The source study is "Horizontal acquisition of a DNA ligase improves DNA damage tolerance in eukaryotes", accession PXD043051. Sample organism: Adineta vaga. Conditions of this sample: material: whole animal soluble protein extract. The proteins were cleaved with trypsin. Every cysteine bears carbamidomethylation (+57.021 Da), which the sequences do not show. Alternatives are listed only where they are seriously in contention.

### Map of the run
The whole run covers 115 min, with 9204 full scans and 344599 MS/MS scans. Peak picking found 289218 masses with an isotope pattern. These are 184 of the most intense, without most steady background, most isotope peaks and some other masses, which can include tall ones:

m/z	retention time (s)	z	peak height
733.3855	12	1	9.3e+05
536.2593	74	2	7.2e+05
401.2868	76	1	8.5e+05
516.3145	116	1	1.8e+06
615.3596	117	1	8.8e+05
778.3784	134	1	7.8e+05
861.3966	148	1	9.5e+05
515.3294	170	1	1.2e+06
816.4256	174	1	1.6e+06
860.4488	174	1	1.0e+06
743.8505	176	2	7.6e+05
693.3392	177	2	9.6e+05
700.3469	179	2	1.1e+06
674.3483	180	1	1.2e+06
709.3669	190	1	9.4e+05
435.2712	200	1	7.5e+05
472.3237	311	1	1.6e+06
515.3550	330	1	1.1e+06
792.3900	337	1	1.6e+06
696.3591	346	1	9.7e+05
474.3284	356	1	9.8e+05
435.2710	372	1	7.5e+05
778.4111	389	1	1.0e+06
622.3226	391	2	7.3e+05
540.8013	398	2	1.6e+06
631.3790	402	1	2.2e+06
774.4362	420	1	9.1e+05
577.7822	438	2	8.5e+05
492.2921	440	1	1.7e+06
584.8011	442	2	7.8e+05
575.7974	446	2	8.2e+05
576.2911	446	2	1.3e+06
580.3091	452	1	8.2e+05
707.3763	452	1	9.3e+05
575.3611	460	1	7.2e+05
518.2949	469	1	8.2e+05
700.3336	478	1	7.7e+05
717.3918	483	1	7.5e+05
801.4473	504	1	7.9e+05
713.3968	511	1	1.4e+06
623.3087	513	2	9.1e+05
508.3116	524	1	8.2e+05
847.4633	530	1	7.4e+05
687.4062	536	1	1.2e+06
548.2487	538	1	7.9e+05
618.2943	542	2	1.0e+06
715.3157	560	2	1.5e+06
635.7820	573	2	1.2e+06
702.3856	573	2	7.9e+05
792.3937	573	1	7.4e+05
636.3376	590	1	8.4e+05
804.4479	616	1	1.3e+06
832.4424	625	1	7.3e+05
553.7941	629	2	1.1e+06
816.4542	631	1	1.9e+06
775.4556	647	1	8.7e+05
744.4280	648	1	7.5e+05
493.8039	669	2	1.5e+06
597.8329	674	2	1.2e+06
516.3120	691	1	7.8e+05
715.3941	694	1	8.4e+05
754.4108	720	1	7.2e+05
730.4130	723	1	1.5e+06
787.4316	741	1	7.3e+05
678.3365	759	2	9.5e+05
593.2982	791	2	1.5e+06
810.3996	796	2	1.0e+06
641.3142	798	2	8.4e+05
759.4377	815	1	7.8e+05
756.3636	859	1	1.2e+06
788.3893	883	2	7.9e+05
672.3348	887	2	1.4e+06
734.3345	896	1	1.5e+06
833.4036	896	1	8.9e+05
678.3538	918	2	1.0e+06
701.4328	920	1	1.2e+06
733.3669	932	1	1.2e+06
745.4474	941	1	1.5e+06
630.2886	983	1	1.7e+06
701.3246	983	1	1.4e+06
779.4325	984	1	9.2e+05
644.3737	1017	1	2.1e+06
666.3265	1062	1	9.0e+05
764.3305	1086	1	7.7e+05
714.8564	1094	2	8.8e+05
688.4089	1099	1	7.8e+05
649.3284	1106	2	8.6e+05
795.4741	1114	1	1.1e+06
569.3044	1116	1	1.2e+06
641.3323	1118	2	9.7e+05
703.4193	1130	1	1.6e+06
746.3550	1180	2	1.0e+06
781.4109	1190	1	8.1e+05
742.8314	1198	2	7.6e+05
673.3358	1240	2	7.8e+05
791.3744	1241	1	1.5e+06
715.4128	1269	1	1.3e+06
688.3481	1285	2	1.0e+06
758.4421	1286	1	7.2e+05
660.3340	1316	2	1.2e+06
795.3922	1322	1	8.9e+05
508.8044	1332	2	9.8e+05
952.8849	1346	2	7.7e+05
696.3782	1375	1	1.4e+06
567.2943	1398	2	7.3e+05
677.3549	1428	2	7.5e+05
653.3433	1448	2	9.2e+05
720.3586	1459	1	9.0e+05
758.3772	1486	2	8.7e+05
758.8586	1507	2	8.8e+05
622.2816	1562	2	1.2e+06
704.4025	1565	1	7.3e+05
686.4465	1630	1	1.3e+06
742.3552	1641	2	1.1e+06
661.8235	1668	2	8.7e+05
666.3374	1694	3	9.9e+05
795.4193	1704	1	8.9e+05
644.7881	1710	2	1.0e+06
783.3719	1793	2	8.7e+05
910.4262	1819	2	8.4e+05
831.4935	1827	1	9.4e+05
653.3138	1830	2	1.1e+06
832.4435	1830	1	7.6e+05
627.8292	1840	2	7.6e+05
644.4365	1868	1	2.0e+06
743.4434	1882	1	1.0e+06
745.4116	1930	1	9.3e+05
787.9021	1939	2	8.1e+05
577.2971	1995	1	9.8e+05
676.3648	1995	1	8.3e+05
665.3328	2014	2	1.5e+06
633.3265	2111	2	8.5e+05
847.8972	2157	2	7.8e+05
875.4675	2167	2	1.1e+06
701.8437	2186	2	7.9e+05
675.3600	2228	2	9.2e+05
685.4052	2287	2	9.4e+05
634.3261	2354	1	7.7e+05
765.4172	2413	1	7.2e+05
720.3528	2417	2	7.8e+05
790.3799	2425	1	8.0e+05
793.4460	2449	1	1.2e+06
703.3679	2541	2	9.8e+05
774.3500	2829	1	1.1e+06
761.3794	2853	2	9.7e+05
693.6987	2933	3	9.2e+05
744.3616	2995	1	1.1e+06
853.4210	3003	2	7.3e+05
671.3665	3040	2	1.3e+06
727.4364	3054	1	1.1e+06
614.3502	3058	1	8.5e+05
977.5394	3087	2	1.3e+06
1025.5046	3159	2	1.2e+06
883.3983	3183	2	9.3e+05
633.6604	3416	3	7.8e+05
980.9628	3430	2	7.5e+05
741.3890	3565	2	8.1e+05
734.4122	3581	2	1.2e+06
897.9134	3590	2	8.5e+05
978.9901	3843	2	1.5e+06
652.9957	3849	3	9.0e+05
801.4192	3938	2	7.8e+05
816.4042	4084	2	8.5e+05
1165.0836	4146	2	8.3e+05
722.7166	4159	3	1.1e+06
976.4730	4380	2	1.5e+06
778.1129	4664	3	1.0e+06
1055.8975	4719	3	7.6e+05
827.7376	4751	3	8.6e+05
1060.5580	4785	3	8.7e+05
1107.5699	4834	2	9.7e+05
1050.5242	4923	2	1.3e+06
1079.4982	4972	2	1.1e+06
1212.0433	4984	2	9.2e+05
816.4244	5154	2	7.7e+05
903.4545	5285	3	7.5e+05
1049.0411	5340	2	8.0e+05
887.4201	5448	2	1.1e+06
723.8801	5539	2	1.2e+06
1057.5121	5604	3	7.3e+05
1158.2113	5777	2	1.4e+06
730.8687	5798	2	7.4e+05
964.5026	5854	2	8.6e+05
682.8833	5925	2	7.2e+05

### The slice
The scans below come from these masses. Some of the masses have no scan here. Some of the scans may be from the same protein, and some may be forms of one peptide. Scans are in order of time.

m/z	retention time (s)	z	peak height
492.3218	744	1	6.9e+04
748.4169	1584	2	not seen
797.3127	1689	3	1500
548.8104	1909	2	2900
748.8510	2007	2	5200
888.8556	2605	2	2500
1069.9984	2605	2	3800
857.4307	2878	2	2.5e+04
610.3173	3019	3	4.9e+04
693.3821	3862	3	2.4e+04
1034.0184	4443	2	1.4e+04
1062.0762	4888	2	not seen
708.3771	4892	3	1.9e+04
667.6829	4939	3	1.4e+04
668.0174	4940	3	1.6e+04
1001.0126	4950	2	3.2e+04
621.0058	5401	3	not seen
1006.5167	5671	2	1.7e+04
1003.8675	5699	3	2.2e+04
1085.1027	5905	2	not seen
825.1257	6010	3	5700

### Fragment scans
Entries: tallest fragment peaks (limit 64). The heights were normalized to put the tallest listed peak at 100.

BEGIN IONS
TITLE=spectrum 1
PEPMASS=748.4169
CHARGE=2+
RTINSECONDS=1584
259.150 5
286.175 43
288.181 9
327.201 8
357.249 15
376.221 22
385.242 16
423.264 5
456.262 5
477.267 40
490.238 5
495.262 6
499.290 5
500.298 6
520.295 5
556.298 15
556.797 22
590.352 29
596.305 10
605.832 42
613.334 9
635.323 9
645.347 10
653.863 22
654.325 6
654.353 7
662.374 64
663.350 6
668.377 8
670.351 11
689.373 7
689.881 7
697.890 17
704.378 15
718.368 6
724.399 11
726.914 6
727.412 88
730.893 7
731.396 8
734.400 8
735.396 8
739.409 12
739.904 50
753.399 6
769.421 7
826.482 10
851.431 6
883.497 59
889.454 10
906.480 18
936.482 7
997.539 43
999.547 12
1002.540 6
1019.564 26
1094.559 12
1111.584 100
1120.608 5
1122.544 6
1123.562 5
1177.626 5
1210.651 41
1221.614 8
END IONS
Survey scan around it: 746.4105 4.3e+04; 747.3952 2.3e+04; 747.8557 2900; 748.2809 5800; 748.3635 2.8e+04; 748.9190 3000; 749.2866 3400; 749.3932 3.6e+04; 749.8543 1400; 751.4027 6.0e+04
Top hit: TALVNNGVHLTTQK - 99%
From: Uncharacterized protein (EDS130_LOCUS4310, A0A813RVV5, Adineta ricciae)
What each peak is:
286.175 → b3
327.201 → int LVN
357.249 → a4
376.221 → y3
385.242 → b4
477.267 → y4
499.290 → b5
556.298 → y10^2
590.352 → y5
596.305 → b6-NH3
605.832 → y11^2
613.334 → b6
653.863 → y12-NH3^2
662.374 → y12^2
670.351 → b7
689.373 → y13-NH3^2
689.881 → y13-NH3^2 M+1
697.890 → y13^2
727.412 → y6
739.409 → prec-H2O^2
739.904 → prec-NH3^2
769.421 → b8
826.482 → y7
883.497 → y8
889.454 → b9-NH3
906.480 → b9
997.539 → y9
1002.540 → b10-NH3
1019.564 → b10
1094.559 → y10-NH3
1111.584 → y10
1120.608 → b11
1210.651 → y11

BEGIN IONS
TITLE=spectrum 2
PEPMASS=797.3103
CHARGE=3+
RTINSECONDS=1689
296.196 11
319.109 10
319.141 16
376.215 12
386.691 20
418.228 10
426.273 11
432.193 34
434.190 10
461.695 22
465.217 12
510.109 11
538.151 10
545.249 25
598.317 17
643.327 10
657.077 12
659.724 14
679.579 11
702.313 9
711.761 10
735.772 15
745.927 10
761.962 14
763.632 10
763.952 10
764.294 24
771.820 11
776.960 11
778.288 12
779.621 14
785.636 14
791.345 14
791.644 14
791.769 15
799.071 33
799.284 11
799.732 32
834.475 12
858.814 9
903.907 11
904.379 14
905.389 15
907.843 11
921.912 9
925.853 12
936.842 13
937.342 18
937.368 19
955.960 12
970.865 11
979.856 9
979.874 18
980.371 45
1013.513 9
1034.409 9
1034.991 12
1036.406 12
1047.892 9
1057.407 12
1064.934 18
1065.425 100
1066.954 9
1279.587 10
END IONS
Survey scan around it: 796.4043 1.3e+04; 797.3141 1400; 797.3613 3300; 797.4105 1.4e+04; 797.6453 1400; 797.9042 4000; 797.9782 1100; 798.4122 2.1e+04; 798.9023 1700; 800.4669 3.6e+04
Top hit: TCGLSGTLCCCSECAQTCHK - 90%
From: E3 ubiquitin-protein ligase UBR5-like (EDS130_LOCUS12283, A0A814D675, Adineta ricciae)
What each peak is:
319.109 → b3
432.193 → b4
545.249 → y4
711.761 → y11-H2O^2
763.632 → y19^3
791.644 → prec-NH3^3
791.769 → y12-H2O^2
904.379 → y7
905.389 → y7 M+1
907.843 → y14^2
970.865 → y16-H2O^2
979.874 → y16^2
1036.406 → y17^2
1064.934 → y18^2

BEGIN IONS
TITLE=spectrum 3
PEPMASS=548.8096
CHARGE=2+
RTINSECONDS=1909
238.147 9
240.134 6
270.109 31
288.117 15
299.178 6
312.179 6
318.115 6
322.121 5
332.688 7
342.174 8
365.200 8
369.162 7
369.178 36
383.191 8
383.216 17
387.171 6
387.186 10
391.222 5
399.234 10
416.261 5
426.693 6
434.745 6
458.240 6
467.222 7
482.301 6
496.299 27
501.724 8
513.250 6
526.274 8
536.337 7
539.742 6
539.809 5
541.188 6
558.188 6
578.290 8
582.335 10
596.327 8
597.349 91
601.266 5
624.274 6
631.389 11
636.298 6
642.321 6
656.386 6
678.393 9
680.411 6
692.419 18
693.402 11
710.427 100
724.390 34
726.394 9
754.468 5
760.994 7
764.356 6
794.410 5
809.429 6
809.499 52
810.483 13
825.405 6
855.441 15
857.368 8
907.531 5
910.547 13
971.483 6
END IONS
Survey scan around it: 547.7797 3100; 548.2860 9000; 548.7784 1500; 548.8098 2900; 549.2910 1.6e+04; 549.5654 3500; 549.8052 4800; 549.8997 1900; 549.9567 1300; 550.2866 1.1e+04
Top hit: DATVLTIAHR - 99%
From: ABC-type glutathione-S-conjugate transporter (XAT740_LOCUS43666, A0A815XSZ0, Adineta ricciae)
What each peak is:
270.109 → b3-H2O
288.117 → b3
299.178 → y5^2
312.179 → y2
369.178 → b4-H2O
383.216 → y3
387.186 → b4
496.299 → y4
539.809 → prec-H2O^2
597.349 → y5
692.419 → y6-H2O
693.402 → y6-NH3
710.427 → y6
809.499 → y7
910.547 → y8

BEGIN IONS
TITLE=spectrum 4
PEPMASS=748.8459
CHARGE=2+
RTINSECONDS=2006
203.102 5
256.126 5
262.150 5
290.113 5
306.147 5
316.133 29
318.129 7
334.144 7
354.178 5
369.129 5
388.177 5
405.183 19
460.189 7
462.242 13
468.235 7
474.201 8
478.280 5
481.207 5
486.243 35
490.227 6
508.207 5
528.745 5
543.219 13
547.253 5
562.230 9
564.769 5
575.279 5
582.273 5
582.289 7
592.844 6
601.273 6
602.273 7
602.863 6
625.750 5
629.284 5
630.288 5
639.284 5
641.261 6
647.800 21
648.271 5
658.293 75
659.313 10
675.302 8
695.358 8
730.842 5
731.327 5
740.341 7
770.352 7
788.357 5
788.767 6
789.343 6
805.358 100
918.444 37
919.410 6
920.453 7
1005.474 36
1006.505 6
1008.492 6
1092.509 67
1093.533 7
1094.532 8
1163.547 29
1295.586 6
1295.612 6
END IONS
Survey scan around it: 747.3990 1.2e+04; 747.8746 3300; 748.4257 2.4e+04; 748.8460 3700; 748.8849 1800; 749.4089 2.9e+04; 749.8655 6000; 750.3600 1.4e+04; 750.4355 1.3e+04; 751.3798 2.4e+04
Top hit: TTMASSLFGDSHSR - 99%
From: E3 ubiquitin-protein ligase UBR5-like (EDS130_LOCUS12283, A0A814D675, Adineta ricciae)
What each peak is:
203.102 → b2
262.150 → y2
306.147 → a3
316.133 → b3-H2O
334.144 → b3
405.183 → b4
468.235 → y4-H2O
474.201 → b5-H2O
486.243 → y4
582.273 → y11^2
601.273 → y5
639.284 → y12-NH3^2
641.261 → y6-NH3
647.800 → y12^2
658.293 → y6
740.341 → prec-NH3^2
805.358 → y7
918.444 → y8
1005.474 → y9
1092.509 → y10
1163.547 → y11

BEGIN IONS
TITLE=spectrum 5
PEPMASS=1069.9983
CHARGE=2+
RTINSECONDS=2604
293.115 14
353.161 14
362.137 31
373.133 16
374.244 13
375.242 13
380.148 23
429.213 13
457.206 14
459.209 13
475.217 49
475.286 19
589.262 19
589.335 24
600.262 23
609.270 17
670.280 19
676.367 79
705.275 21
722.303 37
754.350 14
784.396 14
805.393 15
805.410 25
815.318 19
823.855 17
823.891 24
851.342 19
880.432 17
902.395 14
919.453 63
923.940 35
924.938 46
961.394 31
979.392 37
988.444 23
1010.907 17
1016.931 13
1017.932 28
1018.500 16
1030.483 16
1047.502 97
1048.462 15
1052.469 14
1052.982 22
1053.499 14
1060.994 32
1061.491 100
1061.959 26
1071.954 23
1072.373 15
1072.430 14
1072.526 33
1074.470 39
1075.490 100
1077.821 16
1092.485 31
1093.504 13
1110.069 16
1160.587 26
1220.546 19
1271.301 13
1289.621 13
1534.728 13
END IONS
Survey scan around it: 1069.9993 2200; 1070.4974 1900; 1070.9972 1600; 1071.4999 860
Top hit: unassigned

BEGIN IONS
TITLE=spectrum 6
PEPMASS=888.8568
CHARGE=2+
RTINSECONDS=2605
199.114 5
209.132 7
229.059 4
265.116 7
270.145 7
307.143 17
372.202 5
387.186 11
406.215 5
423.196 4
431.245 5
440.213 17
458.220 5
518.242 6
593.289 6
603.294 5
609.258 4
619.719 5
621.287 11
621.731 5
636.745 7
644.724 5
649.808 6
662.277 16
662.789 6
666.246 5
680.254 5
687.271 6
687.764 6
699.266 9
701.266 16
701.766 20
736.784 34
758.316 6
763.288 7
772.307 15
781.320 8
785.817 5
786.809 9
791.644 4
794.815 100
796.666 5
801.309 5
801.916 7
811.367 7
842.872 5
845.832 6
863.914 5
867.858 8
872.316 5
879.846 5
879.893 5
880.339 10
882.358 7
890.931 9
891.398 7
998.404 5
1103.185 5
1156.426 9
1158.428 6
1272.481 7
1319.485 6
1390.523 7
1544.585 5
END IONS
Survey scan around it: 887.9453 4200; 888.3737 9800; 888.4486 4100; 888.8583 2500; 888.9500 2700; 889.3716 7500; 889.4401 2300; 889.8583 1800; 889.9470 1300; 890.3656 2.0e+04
Top hit: TSPTAYCDCWEVCK - 99%
From: E3 ubiquitin-protein ligase UBR5-like (EDS130_LOCUS12283, A0A814D675, Adineta ricciae)
What each peak is:
270.145 → int PTA
307.143 → y2
387.186 → b4
406.215 → y3
440.213 → b5-H2O
458.220 → b5
593.289 → a6
621.287 → b6
781.320 → b7
785.817 → y12-H2O^2
794.815 → y12^2
879.846 → prec-H2O^2
880.339 → prec-NH3^2
1156.426 → y8
1319.485 → y9
1390.523 → y10

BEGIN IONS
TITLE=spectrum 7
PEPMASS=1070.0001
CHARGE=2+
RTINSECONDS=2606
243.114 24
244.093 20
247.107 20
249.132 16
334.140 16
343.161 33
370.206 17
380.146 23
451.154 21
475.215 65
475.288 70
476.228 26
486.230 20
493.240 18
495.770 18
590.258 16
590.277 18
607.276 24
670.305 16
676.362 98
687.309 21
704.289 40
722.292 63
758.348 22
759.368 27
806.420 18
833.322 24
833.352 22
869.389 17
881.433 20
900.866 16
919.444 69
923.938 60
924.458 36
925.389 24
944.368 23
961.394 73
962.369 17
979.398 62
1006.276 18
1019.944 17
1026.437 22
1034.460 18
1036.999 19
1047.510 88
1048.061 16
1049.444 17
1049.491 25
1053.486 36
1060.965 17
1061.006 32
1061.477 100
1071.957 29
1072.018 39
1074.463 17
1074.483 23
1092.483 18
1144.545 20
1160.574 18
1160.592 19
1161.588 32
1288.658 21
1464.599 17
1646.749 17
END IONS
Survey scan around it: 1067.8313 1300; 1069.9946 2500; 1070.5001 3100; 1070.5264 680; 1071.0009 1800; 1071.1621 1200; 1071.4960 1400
Top hit: unidentified

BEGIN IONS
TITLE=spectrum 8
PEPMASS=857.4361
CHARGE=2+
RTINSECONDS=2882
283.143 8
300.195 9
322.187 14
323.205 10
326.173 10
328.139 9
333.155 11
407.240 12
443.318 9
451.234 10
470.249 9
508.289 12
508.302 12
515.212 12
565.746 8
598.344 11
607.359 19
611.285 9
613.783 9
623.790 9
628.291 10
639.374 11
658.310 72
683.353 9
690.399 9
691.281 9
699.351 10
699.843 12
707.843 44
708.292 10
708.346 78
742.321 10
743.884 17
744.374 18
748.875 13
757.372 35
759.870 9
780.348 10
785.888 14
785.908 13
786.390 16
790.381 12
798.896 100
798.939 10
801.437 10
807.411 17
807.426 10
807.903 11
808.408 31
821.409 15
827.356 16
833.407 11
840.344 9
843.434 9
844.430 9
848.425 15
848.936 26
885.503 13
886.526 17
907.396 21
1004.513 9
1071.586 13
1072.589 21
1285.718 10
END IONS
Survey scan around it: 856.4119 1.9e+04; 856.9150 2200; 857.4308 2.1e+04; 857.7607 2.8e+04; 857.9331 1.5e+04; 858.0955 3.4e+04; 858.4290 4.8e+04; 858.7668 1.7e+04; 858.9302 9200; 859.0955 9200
Top hit: none found

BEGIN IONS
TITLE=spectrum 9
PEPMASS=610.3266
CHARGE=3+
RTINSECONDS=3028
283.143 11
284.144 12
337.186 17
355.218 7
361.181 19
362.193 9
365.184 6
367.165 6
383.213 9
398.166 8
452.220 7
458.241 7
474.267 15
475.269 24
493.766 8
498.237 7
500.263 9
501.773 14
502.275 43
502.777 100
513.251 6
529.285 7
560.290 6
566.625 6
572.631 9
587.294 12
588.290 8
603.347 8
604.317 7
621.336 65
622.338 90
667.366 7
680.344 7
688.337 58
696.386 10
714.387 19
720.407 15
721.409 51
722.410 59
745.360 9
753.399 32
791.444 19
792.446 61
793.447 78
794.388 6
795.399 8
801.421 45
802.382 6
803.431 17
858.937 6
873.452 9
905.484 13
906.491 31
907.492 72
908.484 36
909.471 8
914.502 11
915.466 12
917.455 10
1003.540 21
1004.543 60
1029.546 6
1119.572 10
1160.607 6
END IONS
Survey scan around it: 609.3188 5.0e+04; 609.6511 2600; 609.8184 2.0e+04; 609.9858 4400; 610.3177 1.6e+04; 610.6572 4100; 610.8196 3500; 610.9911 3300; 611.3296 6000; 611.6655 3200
Top hit: IKVEEAMNILTSHSTR - 90%
From: a variant or close relative of E3 ubiquitin-protein ligase UBR5-like (EDS130_LOCUS12283, A0A814D675, Adineta ricciae)
What each peak is:
458.241 → b8^2
500.263 → y4
572.631 → y15^3
587.294 → y5
604.317 → prec-H2O^3
680.344 → y12^2
688.337 → y6
794.388 → y14^2
801.421 → b7
914.502 → y8
915.466 → b8
Likely also present: VDPNAVFLGER/2 at m/z 608.82, with y4 474.267, y5 621.336, y6 720.407, y7 791.444, y8 905.484

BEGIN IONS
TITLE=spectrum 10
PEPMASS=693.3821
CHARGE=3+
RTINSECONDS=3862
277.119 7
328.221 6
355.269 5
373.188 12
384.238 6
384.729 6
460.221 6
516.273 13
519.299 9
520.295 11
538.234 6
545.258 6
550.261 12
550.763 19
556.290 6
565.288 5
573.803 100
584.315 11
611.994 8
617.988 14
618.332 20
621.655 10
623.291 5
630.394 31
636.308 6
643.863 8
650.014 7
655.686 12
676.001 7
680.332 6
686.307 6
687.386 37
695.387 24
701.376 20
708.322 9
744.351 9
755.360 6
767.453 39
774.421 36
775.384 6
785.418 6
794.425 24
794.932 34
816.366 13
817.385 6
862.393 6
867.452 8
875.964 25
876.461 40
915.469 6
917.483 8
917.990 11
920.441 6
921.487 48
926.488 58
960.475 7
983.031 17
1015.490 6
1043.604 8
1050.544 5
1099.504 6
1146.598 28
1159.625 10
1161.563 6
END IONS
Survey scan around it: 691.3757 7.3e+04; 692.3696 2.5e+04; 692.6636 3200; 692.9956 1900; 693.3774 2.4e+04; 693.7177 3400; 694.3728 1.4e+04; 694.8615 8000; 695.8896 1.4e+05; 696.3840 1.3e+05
Top hit: LLTYSVDKDYLHTLQIR - 99%
From: a variant or close relative of E3 ubiquitin-protein ligase UBR5-like (EDS130_LOCUS12283, A0A814D675, Adineta ricciae)
What each peak is:
328.221 → b3
617.988 → y15^3
630.394 → y5
643.863 → y10^2
655.686 → y16^3
687.386 → prec-H2O^3
701.376 → y11^2
767.453 → y6
775.384 → b13^2
785.418 → y13-H2O^2
794.425 → y13^2
794.932 → y13^2 M+1
867.452 → y14-NH3^2
875.964 → y14^2
876.461 → y14^2 M+1
917.483 → y15-H2O^2
917.990 → y15-H2O^2 M+1
926.488 → y15^2
983.031 → y16^2
1043.604 → y8

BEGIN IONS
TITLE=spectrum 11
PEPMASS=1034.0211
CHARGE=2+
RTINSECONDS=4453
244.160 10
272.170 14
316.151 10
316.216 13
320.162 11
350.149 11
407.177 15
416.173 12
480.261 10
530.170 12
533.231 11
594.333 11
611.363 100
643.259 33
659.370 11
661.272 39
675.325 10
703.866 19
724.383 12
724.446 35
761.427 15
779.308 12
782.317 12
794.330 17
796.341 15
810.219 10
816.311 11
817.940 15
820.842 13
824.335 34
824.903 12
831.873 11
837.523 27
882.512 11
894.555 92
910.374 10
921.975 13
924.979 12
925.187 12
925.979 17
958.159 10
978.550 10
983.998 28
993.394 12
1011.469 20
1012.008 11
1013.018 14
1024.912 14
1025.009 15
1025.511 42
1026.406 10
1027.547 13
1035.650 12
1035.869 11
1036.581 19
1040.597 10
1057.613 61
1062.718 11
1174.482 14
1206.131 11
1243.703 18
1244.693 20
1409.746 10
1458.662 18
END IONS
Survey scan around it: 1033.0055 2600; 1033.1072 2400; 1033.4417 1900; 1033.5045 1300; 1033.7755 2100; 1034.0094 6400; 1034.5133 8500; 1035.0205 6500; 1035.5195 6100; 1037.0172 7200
Top hit: TDTN(deam)DLYWYGLLPNKPR - 98%
From: E3 ubiquitin-protein ligase UBR5-like (EDS130_LOCUS12283, A0A814D675, Adineta ricciae)
What each peak is:
272.170 → y2
350.149 → int YW
530.170 → b5-H2O
594.333 → y5-NH3
611.363 → y5
643.259 → b6-H2O
661.272 → b6
724.446 → y6
796.341 → a7
817.940 → y13^2
824.335 → b7
837.523 → y7
894.555 → y8
925.979 → y15^2
993.394 → b8-NH3
1025.009 → prec-H2O^2
1025.511 → prec-NH3^2
1040.597 → y9-NH3
1057.613 → y9
1243.703 → y10

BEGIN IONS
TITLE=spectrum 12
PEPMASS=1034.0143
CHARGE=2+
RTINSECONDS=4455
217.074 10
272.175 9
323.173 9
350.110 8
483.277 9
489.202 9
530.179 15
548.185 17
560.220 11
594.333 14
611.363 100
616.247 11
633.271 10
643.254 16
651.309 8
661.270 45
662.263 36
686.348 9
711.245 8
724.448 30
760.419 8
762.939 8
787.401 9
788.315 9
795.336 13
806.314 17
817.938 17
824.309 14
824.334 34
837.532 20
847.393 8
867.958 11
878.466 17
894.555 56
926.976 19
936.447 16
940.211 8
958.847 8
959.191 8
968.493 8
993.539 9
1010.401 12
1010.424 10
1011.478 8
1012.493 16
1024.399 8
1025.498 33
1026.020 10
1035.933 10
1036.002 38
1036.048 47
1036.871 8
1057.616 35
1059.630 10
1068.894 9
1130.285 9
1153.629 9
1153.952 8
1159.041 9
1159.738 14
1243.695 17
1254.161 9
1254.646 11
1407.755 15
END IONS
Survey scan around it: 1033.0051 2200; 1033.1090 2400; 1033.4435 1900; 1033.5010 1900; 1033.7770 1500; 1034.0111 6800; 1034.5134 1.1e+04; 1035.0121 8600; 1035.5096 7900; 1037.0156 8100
Same precursor as scan 11 and at about the same time. The peaks in common include that scan's y2, y5, y6, y7, y8, y9, y10 and y13^2.
Top hit: TDTN(deam)DLYWYGLLPNKPR - 95%
From: E3 ubiquitin-protein ligase UBR5-like (EDS130_LOCUS12283, A0A814D675, Adineta ricciae)
What each peak is:
272.175 → y2
530.179 → b5-H2O
548.185 → b5
594.333 → y5-NH3
611.363 → y5
633.271 → a6
643.254 → b6-H2O
661.270 → b6
724.448 → y6
760.419 → y12^2
806.314 → b7-H2O
817.938 → y13^2
824.334 → b7
837.532 → y7
894.555 → y8
1025.498 → prec-NH3^2
1057.616 → y9
1243.695 → y10

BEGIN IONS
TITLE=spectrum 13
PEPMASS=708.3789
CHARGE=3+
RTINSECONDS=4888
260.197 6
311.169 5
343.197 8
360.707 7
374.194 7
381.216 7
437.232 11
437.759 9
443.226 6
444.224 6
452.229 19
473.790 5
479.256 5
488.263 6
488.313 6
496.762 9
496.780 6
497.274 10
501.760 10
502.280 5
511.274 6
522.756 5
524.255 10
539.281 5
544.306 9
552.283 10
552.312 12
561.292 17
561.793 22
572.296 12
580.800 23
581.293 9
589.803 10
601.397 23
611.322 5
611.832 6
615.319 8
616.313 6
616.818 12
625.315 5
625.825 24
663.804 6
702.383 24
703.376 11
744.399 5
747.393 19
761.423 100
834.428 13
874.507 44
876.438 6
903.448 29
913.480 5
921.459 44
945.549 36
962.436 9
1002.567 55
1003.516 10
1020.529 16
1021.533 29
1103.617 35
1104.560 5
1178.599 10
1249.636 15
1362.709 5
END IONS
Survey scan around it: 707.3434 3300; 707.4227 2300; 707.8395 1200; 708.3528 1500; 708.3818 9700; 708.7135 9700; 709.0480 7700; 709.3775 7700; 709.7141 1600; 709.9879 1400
Top hit: IWHPNVSSVTGAICLDILK - 99%
From: ABC-type glutathione-S-conjugate transporter (XAT740_LOCUS43666, A0A815XSZ0, Adineta ricciae)
What each peak is:
260.197 → y2
343.197 → int TGAI
381.216 → y6^2
437.232 → b3
437.759 → y7^2
452.229 → b8-H2O^2
488.313 → y4
501.760 → b9-H2O^2
552.283 → b10-H2O^2
552.312 → y10^2
561.292 → b10^2
561.793 → b10^2 M+1
580.800 → b11-H2O^2
581.293 → b11-NH3^2
589.803 → b11^2
601.397 → y5
616.313 → b12-H2O^2
625.315 → b12^2
702.383 → prec-H2O^3
744.399 → y6-NH3
747.393 → b6
761.423 → y6
834.428 → b7
874.507 → y7
903.448 → b8-H2O
921.459 → b8
945.549 → y8
1002.567 → y9
1020.529 → b9
1103.617 → y10
1104.560 → b10-NH3
1178.599 → b11
1249.636 → b12
1362.709 → b13

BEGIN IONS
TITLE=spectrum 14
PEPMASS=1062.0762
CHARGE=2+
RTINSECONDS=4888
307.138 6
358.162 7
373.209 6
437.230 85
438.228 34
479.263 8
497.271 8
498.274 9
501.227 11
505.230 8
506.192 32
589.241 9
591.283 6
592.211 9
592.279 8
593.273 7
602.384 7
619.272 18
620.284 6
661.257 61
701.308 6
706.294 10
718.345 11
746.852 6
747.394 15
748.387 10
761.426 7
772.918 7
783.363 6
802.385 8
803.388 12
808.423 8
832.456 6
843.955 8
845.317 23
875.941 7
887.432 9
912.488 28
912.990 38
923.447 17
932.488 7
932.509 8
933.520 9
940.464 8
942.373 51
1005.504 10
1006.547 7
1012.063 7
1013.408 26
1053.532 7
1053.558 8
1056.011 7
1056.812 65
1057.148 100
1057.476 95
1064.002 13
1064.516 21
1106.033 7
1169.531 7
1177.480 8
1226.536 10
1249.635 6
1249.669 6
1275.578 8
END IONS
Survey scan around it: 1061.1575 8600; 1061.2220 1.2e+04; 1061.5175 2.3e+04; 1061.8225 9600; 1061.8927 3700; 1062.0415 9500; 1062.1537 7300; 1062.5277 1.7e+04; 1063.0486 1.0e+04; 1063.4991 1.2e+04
Same neutral mass as scan 13, in a different charge state and at about the same time. The peaks in common include that scan's b3, b6, b12 and y6.
Top hit: IWHPNVSSVTGAICLDILK - 90%
From: ABC-type glutathione-S-conjugate transporter (XAT740_LOCUS43666, A0A815XSZ0, Adineta ricciae)
What each peak is:
437.230 → b3
747.394 → b6
761.426 → y6
843.955 → y16^2
875.941 → b16^2
912.488 → y17^2
912.990 → y17^2 M+1
932.488 → b17^2
1053.558 → prec-NH3^2
1249.635 → b12

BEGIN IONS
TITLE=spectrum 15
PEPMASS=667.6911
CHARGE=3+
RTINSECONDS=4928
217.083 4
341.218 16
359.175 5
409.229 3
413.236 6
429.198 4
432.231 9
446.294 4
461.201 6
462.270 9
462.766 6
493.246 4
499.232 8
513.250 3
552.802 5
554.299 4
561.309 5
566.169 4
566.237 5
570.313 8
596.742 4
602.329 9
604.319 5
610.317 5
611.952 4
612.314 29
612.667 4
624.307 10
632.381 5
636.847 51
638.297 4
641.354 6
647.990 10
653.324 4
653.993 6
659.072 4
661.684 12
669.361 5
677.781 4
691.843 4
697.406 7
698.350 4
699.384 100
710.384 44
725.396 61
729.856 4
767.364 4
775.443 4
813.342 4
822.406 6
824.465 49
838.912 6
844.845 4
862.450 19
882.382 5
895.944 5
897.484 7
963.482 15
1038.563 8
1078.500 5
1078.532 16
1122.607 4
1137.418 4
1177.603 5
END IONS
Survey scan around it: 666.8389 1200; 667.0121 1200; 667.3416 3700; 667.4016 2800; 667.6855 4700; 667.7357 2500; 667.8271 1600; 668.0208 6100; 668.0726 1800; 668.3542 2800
Top hit: FHVDIIVVDTYPFNPPK - 99%
From: ABC-type glutathione-S-conjugate transporter (XAT740_LOCUS43666, A0A815XSZ0, Adineta ricciae)
What each peak is:
217.083 → int DT
341.218 → y3
462.270 → b8^2
499.232 → b4
561.309 → b10-H2O^2
570.313 → b10^2
602.329 → y5
612.314 → b5
661.684 → prec-H2O^3
697.406 → a6
699.384 → y6
725.396 → b6
822.406 → b14-NH3^2
824.465 → b7
862.450 → y7
963.482 → y8
1038.563 → b9
1078.532 → y9
1177.603 → y10

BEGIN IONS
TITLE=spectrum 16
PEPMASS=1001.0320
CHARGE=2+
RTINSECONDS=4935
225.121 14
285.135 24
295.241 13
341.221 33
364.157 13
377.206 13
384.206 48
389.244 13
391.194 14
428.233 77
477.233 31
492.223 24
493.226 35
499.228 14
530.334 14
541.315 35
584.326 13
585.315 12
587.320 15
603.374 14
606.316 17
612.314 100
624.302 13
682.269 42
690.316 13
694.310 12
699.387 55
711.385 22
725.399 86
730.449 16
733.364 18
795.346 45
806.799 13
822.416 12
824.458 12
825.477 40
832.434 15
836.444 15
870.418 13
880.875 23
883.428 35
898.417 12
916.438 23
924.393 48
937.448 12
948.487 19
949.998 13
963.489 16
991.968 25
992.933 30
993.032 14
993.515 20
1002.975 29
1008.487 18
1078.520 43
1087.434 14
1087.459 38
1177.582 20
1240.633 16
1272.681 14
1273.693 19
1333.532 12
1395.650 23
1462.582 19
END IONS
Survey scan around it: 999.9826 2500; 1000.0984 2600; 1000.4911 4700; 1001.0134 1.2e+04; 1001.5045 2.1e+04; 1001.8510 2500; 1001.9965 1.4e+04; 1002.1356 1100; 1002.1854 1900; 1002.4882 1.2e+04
The same neutral mass as scan 15, in a different charge state and at about the same time. Recurring here: that scan's b5, b6, b7, y3, y6, y8, y9 and y10.
Top hit: FHVDIIVVDTYPFNPPK - 99%
From: ABC-type glutathione-S-conjugate transporter (XAT740_LOCUS43666, A0A815XSZ0, Adineta ricciae)
What each peak is:
285.135 → b2
341.221 → y3
384.206 → b3
499.228 → b4
612.314 → b5
699.387 → y6
725.399 → b6
822.416 → b14-NH3^2
824.458 → b7
963.489 → y8
1078.520 → y9
1177.582 → y10

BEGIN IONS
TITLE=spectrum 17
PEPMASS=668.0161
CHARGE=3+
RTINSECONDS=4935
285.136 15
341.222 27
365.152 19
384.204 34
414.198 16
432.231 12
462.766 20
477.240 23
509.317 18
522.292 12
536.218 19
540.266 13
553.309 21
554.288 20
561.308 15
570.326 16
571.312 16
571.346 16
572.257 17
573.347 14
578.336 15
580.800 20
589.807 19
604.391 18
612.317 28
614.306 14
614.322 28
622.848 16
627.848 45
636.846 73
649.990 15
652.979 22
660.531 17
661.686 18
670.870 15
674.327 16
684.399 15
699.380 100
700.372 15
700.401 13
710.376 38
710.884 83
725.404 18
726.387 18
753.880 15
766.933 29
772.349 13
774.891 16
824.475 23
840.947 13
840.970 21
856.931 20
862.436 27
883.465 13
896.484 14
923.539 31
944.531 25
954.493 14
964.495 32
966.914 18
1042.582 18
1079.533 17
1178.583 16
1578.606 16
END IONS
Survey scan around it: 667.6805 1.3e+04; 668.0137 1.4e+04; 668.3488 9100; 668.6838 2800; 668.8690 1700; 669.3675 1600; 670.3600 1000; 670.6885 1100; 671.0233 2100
Compared with scan 15, this peptide measures about 0.98 Da heavier. Recurring here: scan 15's b5, b6, b7 and y3. Moved by the same mass: scan 15's y6 to 700.372, y10 to 1178.583.
Top hit: FHVDIIVVDTYPFN(deam)PPK - 85%
From: ABC-type glutathione-S-conjugate transporter (XAT740_LOCUS43666, A0A815XSZ0, Adineta ricciae)
What each peak is:
285.136 → b2
341.222 → y3
384.204 → b3
540.266 → y9^2
561.308 → b10-H2O^2
612.317 → b5
700.372 → y6
725.404 → b6
824.475 → b7
923.539 → b8
964.495 → y8
1178.583 → y10

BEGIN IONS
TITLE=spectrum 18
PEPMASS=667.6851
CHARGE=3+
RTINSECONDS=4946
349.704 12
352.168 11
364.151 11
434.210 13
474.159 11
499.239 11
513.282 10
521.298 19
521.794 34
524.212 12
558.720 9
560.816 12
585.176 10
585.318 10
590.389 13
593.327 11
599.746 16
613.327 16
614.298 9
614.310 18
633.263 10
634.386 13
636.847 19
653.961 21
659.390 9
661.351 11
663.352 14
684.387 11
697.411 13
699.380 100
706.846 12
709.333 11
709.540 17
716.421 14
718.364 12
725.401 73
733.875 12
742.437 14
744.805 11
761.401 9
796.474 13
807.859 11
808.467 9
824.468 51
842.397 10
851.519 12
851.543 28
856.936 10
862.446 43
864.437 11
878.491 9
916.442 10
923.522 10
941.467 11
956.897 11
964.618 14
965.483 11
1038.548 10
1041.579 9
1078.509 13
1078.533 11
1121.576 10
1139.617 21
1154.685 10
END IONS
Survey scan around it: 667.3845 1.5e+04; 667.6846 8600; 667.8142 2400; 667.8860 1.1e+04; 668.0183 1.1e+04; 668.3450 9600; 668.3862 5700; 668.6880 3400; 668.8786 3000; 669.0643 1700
The same neutral mass as scan 16, in a different charge state and at about the same time. Recurring here: scan 16's b4, b6, b7, y6 and y9.
Top hit: FHVDIIVVDTYPFNPPK - 90%
From: ABC-type glutathione-S-conjugate transporter (XAT740_LOCUS43666, A0A815XSZ0, Adineta ricciae)
What each peak is:
499.239 → b4
699.380 → y6
725.401 → b6
796.474 → a7
824.468 → b7
862.446 → y7
923.522 → b8
1038.548 → b9
1078.509 → y9
1139.617 → b10

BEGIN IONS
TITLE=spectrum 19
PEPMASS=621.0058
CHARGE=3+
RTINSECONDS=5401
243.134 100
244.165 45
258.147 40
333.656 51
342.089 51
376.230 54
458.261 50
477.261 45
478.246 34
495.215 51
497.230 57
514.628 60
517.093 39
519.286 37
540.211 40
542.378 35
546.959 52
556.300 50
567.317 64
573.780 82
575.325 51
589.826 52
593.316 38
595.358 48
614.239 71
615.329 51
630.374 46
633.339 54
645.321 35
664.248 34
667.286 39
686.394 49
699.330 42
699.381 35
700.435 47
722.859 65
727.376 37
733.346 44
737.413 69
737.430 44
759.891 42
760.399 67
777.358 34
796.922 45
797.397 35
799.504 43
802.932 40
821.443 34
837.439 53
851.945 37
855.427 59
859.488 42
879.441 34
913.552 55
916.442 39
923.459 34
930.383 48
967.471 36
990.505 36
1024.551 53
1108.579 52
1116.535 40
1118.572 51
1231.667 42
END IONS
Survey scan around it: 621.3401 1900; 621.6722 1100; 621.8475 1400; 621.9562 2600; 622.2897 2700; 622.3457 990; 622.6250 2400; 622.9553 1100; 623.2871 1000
Top hit: unassigned

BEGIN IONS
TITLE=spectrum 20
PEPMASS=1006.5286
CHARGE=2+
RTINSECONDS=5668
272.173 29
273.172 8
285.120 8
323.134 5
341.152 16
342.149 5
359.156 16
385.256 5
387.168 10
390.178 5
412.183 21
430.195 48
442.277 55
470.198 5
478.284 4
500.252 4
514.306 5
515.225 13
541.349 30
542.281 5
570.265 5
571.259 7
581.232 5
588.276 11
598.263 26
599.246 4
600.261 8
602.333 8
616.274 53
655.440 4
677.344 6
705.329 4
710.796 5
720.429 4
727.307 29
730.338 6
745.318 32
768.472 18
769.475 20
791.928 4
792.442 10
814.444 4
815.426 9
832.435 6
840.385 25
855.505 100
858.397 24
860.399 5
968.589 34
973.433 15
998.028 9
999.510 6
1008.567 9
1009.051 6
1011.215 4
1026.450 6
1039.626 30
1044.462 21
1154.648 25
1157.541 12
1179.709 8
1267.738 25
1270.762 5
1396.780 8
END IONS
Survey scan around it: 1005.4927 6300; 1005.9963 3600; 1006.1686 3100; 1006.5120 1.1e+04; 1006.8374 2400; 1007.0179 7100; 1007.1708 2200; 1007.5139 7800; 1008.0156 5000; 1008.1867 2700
Top hit: ETQAWELDAISNLVGIPR - 99%
From: EF-hand domain-containing protein (EDS130_LOCUS7295, A0A814PKM6, Adineta ricciae)
What each peak is:
272.173 → y2
359.156 → b3
385.256 → y3
387.168 → int AWE
412.183 → b4-H2O
430.195 → b4
442.277 → y4
500.252 → int AWEL
515.225 → int QAWE
541.349 → y5
588.276 → a5
598.263 → b5-H2O
599.246 → b5-NH3
616.274 → b5
727.307 → b6-H2O
745.318 → b6
768.472 → y7
791.928 → y14^2
840.385 → b7-H2O
855.505 → y8
858.397 → b7
968.589 → y9
973.433 → b8
1026.450 → b9-H2O
1039.626 → y10
1044.462 → b9
1154.648 → y11
1157.541 → b10
1267.738 → y12
1396.780 → y13

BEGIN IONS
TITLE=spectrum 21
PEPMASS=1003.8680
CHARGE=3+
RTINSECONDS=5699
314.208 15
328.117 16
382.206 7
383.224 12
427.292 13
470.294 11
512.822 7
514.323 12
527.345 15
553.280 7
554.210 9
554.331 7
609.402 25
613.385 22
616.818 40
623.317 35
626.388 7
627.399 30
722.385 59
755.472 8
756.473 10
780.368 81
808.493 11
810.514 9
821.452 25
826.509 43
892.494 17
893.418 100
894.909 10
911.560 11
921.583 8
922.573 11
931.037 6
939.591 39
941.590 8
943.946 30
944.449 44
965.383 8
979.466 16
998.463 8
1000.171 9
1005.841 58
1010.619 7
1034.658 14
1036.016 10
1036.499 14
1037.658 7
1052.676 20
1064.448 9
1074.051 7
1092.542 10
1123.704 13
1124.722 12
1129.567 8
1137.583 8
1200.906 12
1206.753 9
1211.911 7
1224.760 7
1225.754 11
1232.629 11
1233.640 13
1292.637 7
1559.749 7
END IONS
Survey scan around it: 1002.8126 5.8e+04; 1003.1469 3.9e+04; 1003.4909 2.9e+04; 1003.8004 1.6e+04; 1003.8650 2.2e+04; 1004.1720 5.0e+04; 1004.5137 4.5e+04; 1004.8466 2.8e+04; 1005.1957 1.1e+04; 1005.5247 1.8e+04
Top hit: TVLLSLQALLATPEPDDPQDAVVANQYK - 99%
From: ABC-type glutathione-S-conjugate transporter (XAT740_LOCUS43666, A0A815XSZ0, Adineta ricciae)
What each peak is:
314.208 → b3
328.117 → int PDD
427.292 → b4
514.323 → b5
554.210 → int PEPDD
609.402 → b6-H2O
616.818 → y11^2
623.317 → y5
627.399 → b6
722.385 → y6
755.472 → b7
780.368 → y14^2
808.493 → b8-H2O
821.452 → y7
826.509 → b8
892.494 → y8
893.418 → y16^2
921.583 → b9-H2O
922.573 → b9-NH3
939.591 → b9
943.946 → y17^2
944.449 → y17^2 M+1
979.466 → y18^2
1034.658 → b10-H2O
1036.016 → y19^2
1052.676 → b10
1092.542 → y20^2
1123.704 → b11
1206.753 → b12-H2O
1224.760 → b12
1232.629 → y11
1233.640 → y11 M+1
1559.749 → y14

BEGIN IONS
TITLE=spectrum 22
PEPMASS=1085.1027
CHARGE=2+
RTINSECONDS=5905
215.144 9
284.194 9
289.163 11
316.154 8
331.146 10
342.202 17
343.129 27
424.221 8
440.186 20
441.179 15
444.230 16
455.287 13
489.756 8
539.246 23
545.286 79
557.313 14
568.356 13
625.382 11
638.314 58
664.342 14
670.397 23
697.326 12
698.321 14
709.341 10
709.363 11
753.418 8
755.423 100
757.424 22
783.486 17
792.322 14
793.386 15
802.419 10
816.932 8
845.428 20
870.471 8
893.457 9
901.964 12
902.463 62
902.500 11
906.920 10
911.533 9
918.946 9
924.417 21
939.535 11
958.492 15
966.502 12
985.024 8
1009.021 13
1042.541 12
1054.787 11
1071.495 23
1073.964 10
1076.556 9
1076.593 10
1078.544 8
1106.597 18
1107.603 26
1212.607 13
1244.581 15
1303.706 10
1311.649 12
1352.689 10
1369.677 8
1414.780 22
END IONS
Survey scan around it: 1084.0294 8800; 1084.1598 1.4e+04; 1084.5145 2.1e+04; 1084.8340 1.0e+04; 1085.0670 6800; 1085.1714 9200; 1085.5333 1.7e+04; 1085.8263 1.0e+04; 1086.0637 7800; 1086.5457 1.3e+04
Top hit: LIGLCLLQNELFPLPLCR - 90%
From: E3 ubiquitin-protein ligase UBR5-like (EDS130_LOCUS12283, A0A814D675, Adineta ricciae)
What each peak is:
284.194 → b3
331.146 → int GLC
444.230 → int IGLC
545.286 → y4
557.313 → b5
670.397 → b6
755.423 → y6
783.486 → b7
902.500 → y7
911.533 → b8
1076.593 → prec-NH3^2
1369.677 → y11-NH3
1414.780 → b12

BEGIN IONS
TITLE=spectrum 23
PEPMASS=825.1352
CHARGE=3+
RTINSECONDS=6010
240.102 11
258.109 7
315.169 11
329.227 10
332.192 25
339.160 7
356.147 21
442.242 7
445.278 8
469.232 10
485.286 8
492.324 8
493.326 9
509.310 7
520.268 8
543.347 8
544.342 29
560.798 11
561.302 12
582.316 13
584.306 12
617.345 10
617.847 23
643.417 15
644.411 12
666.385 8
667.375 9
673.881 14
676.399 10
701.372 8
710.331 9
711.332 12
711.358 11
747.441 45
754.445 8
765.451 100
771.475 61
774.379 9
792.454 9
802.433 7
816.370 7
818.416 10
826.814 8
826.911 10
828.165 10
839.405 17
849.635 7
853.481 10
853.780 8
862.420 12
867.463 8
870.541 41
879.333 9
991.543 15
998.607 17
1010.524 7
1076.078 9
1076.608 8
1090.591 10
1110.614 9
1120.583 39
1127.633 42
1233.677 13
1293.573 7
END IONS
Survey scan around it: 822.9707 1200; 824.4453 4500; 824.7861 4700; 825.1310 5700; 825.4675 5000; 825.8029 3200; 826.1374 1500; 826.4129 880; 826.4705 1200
Top hit: PLIPASSVPEELIEQVQVVLQGK - 99%
From: E3 ubiquitin-protein ligase UBR5-like (EDS130_LOCUS12283, A0A814D675, Adineta ricciae)
What each peak is:
258.109 → int EQ
315.169 → y3-NH3
332.192 → y3
356.147 → int PEE
445.278 → y4
469.232 → int PEEL
492.324 → b5
544.342 → y5
582.316 → int PEELI
643.417 → y6
666.385 → b7
711.358 → int PEELIE
747.441 → b8-H2O
754.445 → y7-NH3
765.451 → b8
771.475 → y7
870.541 → y8
991.543 → b10
998.607 → y9
1110.614 → y10-NH3
1120.583 → b11
1127.633 → y10
1233.677 → b12

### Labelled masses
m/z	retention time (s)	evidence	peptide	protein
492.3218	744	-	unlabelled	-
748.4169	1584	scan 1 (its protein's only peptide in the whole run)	TALVNNGVHLTTQK	Uncharacterized protein (A0A813RVV5) (rests on one peptide)
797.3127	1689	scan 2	TCGLSGTLCCCSECAQTCHK	E3 ubiquitin-protein ligase UBR5-like (A0A814D675)
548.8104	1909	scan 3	DATVLTIAHR	ABC-type glutathione-S-conjugate transporter (A0A815XSZ0)
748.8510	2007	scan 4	TTMASSLFGDSHSR	E3 ubiquitin-protein ligase UBR5-like (A0A814D675)
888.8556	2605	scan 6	TSPTAYCDCWEVCK	E3 ubiquitin-protein ligase UBR5-like (A0A814D675)
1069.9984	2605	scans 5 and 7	unlabelled	-
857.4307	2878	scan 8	unlabelled	-
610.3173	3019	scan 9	IKVEEAMNILTSHSTR	a variant or close relative of E3 ubiquitin-protein ligase UBR5-like (A0A814D675)
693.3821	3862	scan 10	LLTYSVDKDYLHTLQIR	a variant or close relative of E3 ubiquitin-protein ligase UBR5-like (A0A814D675)
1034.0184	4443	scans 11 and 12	TDTN(deam)DLYWYGLLPNKPR	E3 ubiquitin-protein ligase UBR5-like (A0A814D675)
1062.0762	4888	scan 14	IWHPNVSSVTGAICLDILK	ABC-type glutathione-S-conjugate transporter (A0A815XSZ0)
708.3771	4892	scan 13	IWHPNVSSVTGAICLDILK	ABC-type glutathione-S-conjugate transporter (A0A815XSZ0)
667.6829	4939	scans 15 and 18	FHVDIIVVDTYPFNPPK	ABC-type glutathione-S-conjugate transporter (A0A815XSZ0)
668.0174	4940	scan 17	FHVDIIVVDTYPFN(deam)PPK	ABC-type glutathione-S-conjugate transporter (A0A815XSZ0)
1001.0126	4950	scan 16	FHVDIIVVDTYPFNPPK	ABC-type glutathione-S-conjugate transporter (A0A815XSZ0)
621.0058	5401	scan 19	unlabelled	-
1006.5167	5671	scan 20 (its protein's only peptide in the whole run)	ETQAWELDAISNLVGIPR	EF-hand domain-containing protein (A0A814PKM6) (rests on one peptide)
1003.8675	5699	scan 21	TVLLSLQALLATPEPDDPQDAVVANQYK	ABC-type glutathione-S-conjugate transporter (A0A815XSZ0)
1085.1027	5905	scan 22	LIGLCLLQNELFPLPLCR	E3 ubiquitin-protein ligase UBR5-like (A0A814D675)
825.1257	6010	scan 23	PLIPASSVPEELIEQVQVVLQGK	E3 ubiquitin-protein ligase UBR5-like (A0A814D675)

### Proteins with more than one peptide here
- Scans 2, 4, 6, 9, 10, 11, 12, 22 and 23: 8 peptides of E3 ubiquitin-protein ligase UBR5-like (EDS130_LOCUS12283, A0A814D675, Adineta ricciae) or of its close relatives.
- Scans 3, 13, 14, 15, 16, 17, 18 and 21: 4 peptides of ABC-type glutathione-S-conjugate transporter (XAT740_LOCUS43666, A0A815XSZ0, Adineta ricciae). These scans cover residues 67-83, 90-108, 119-146 and 1642-1651 of its 1710 residues.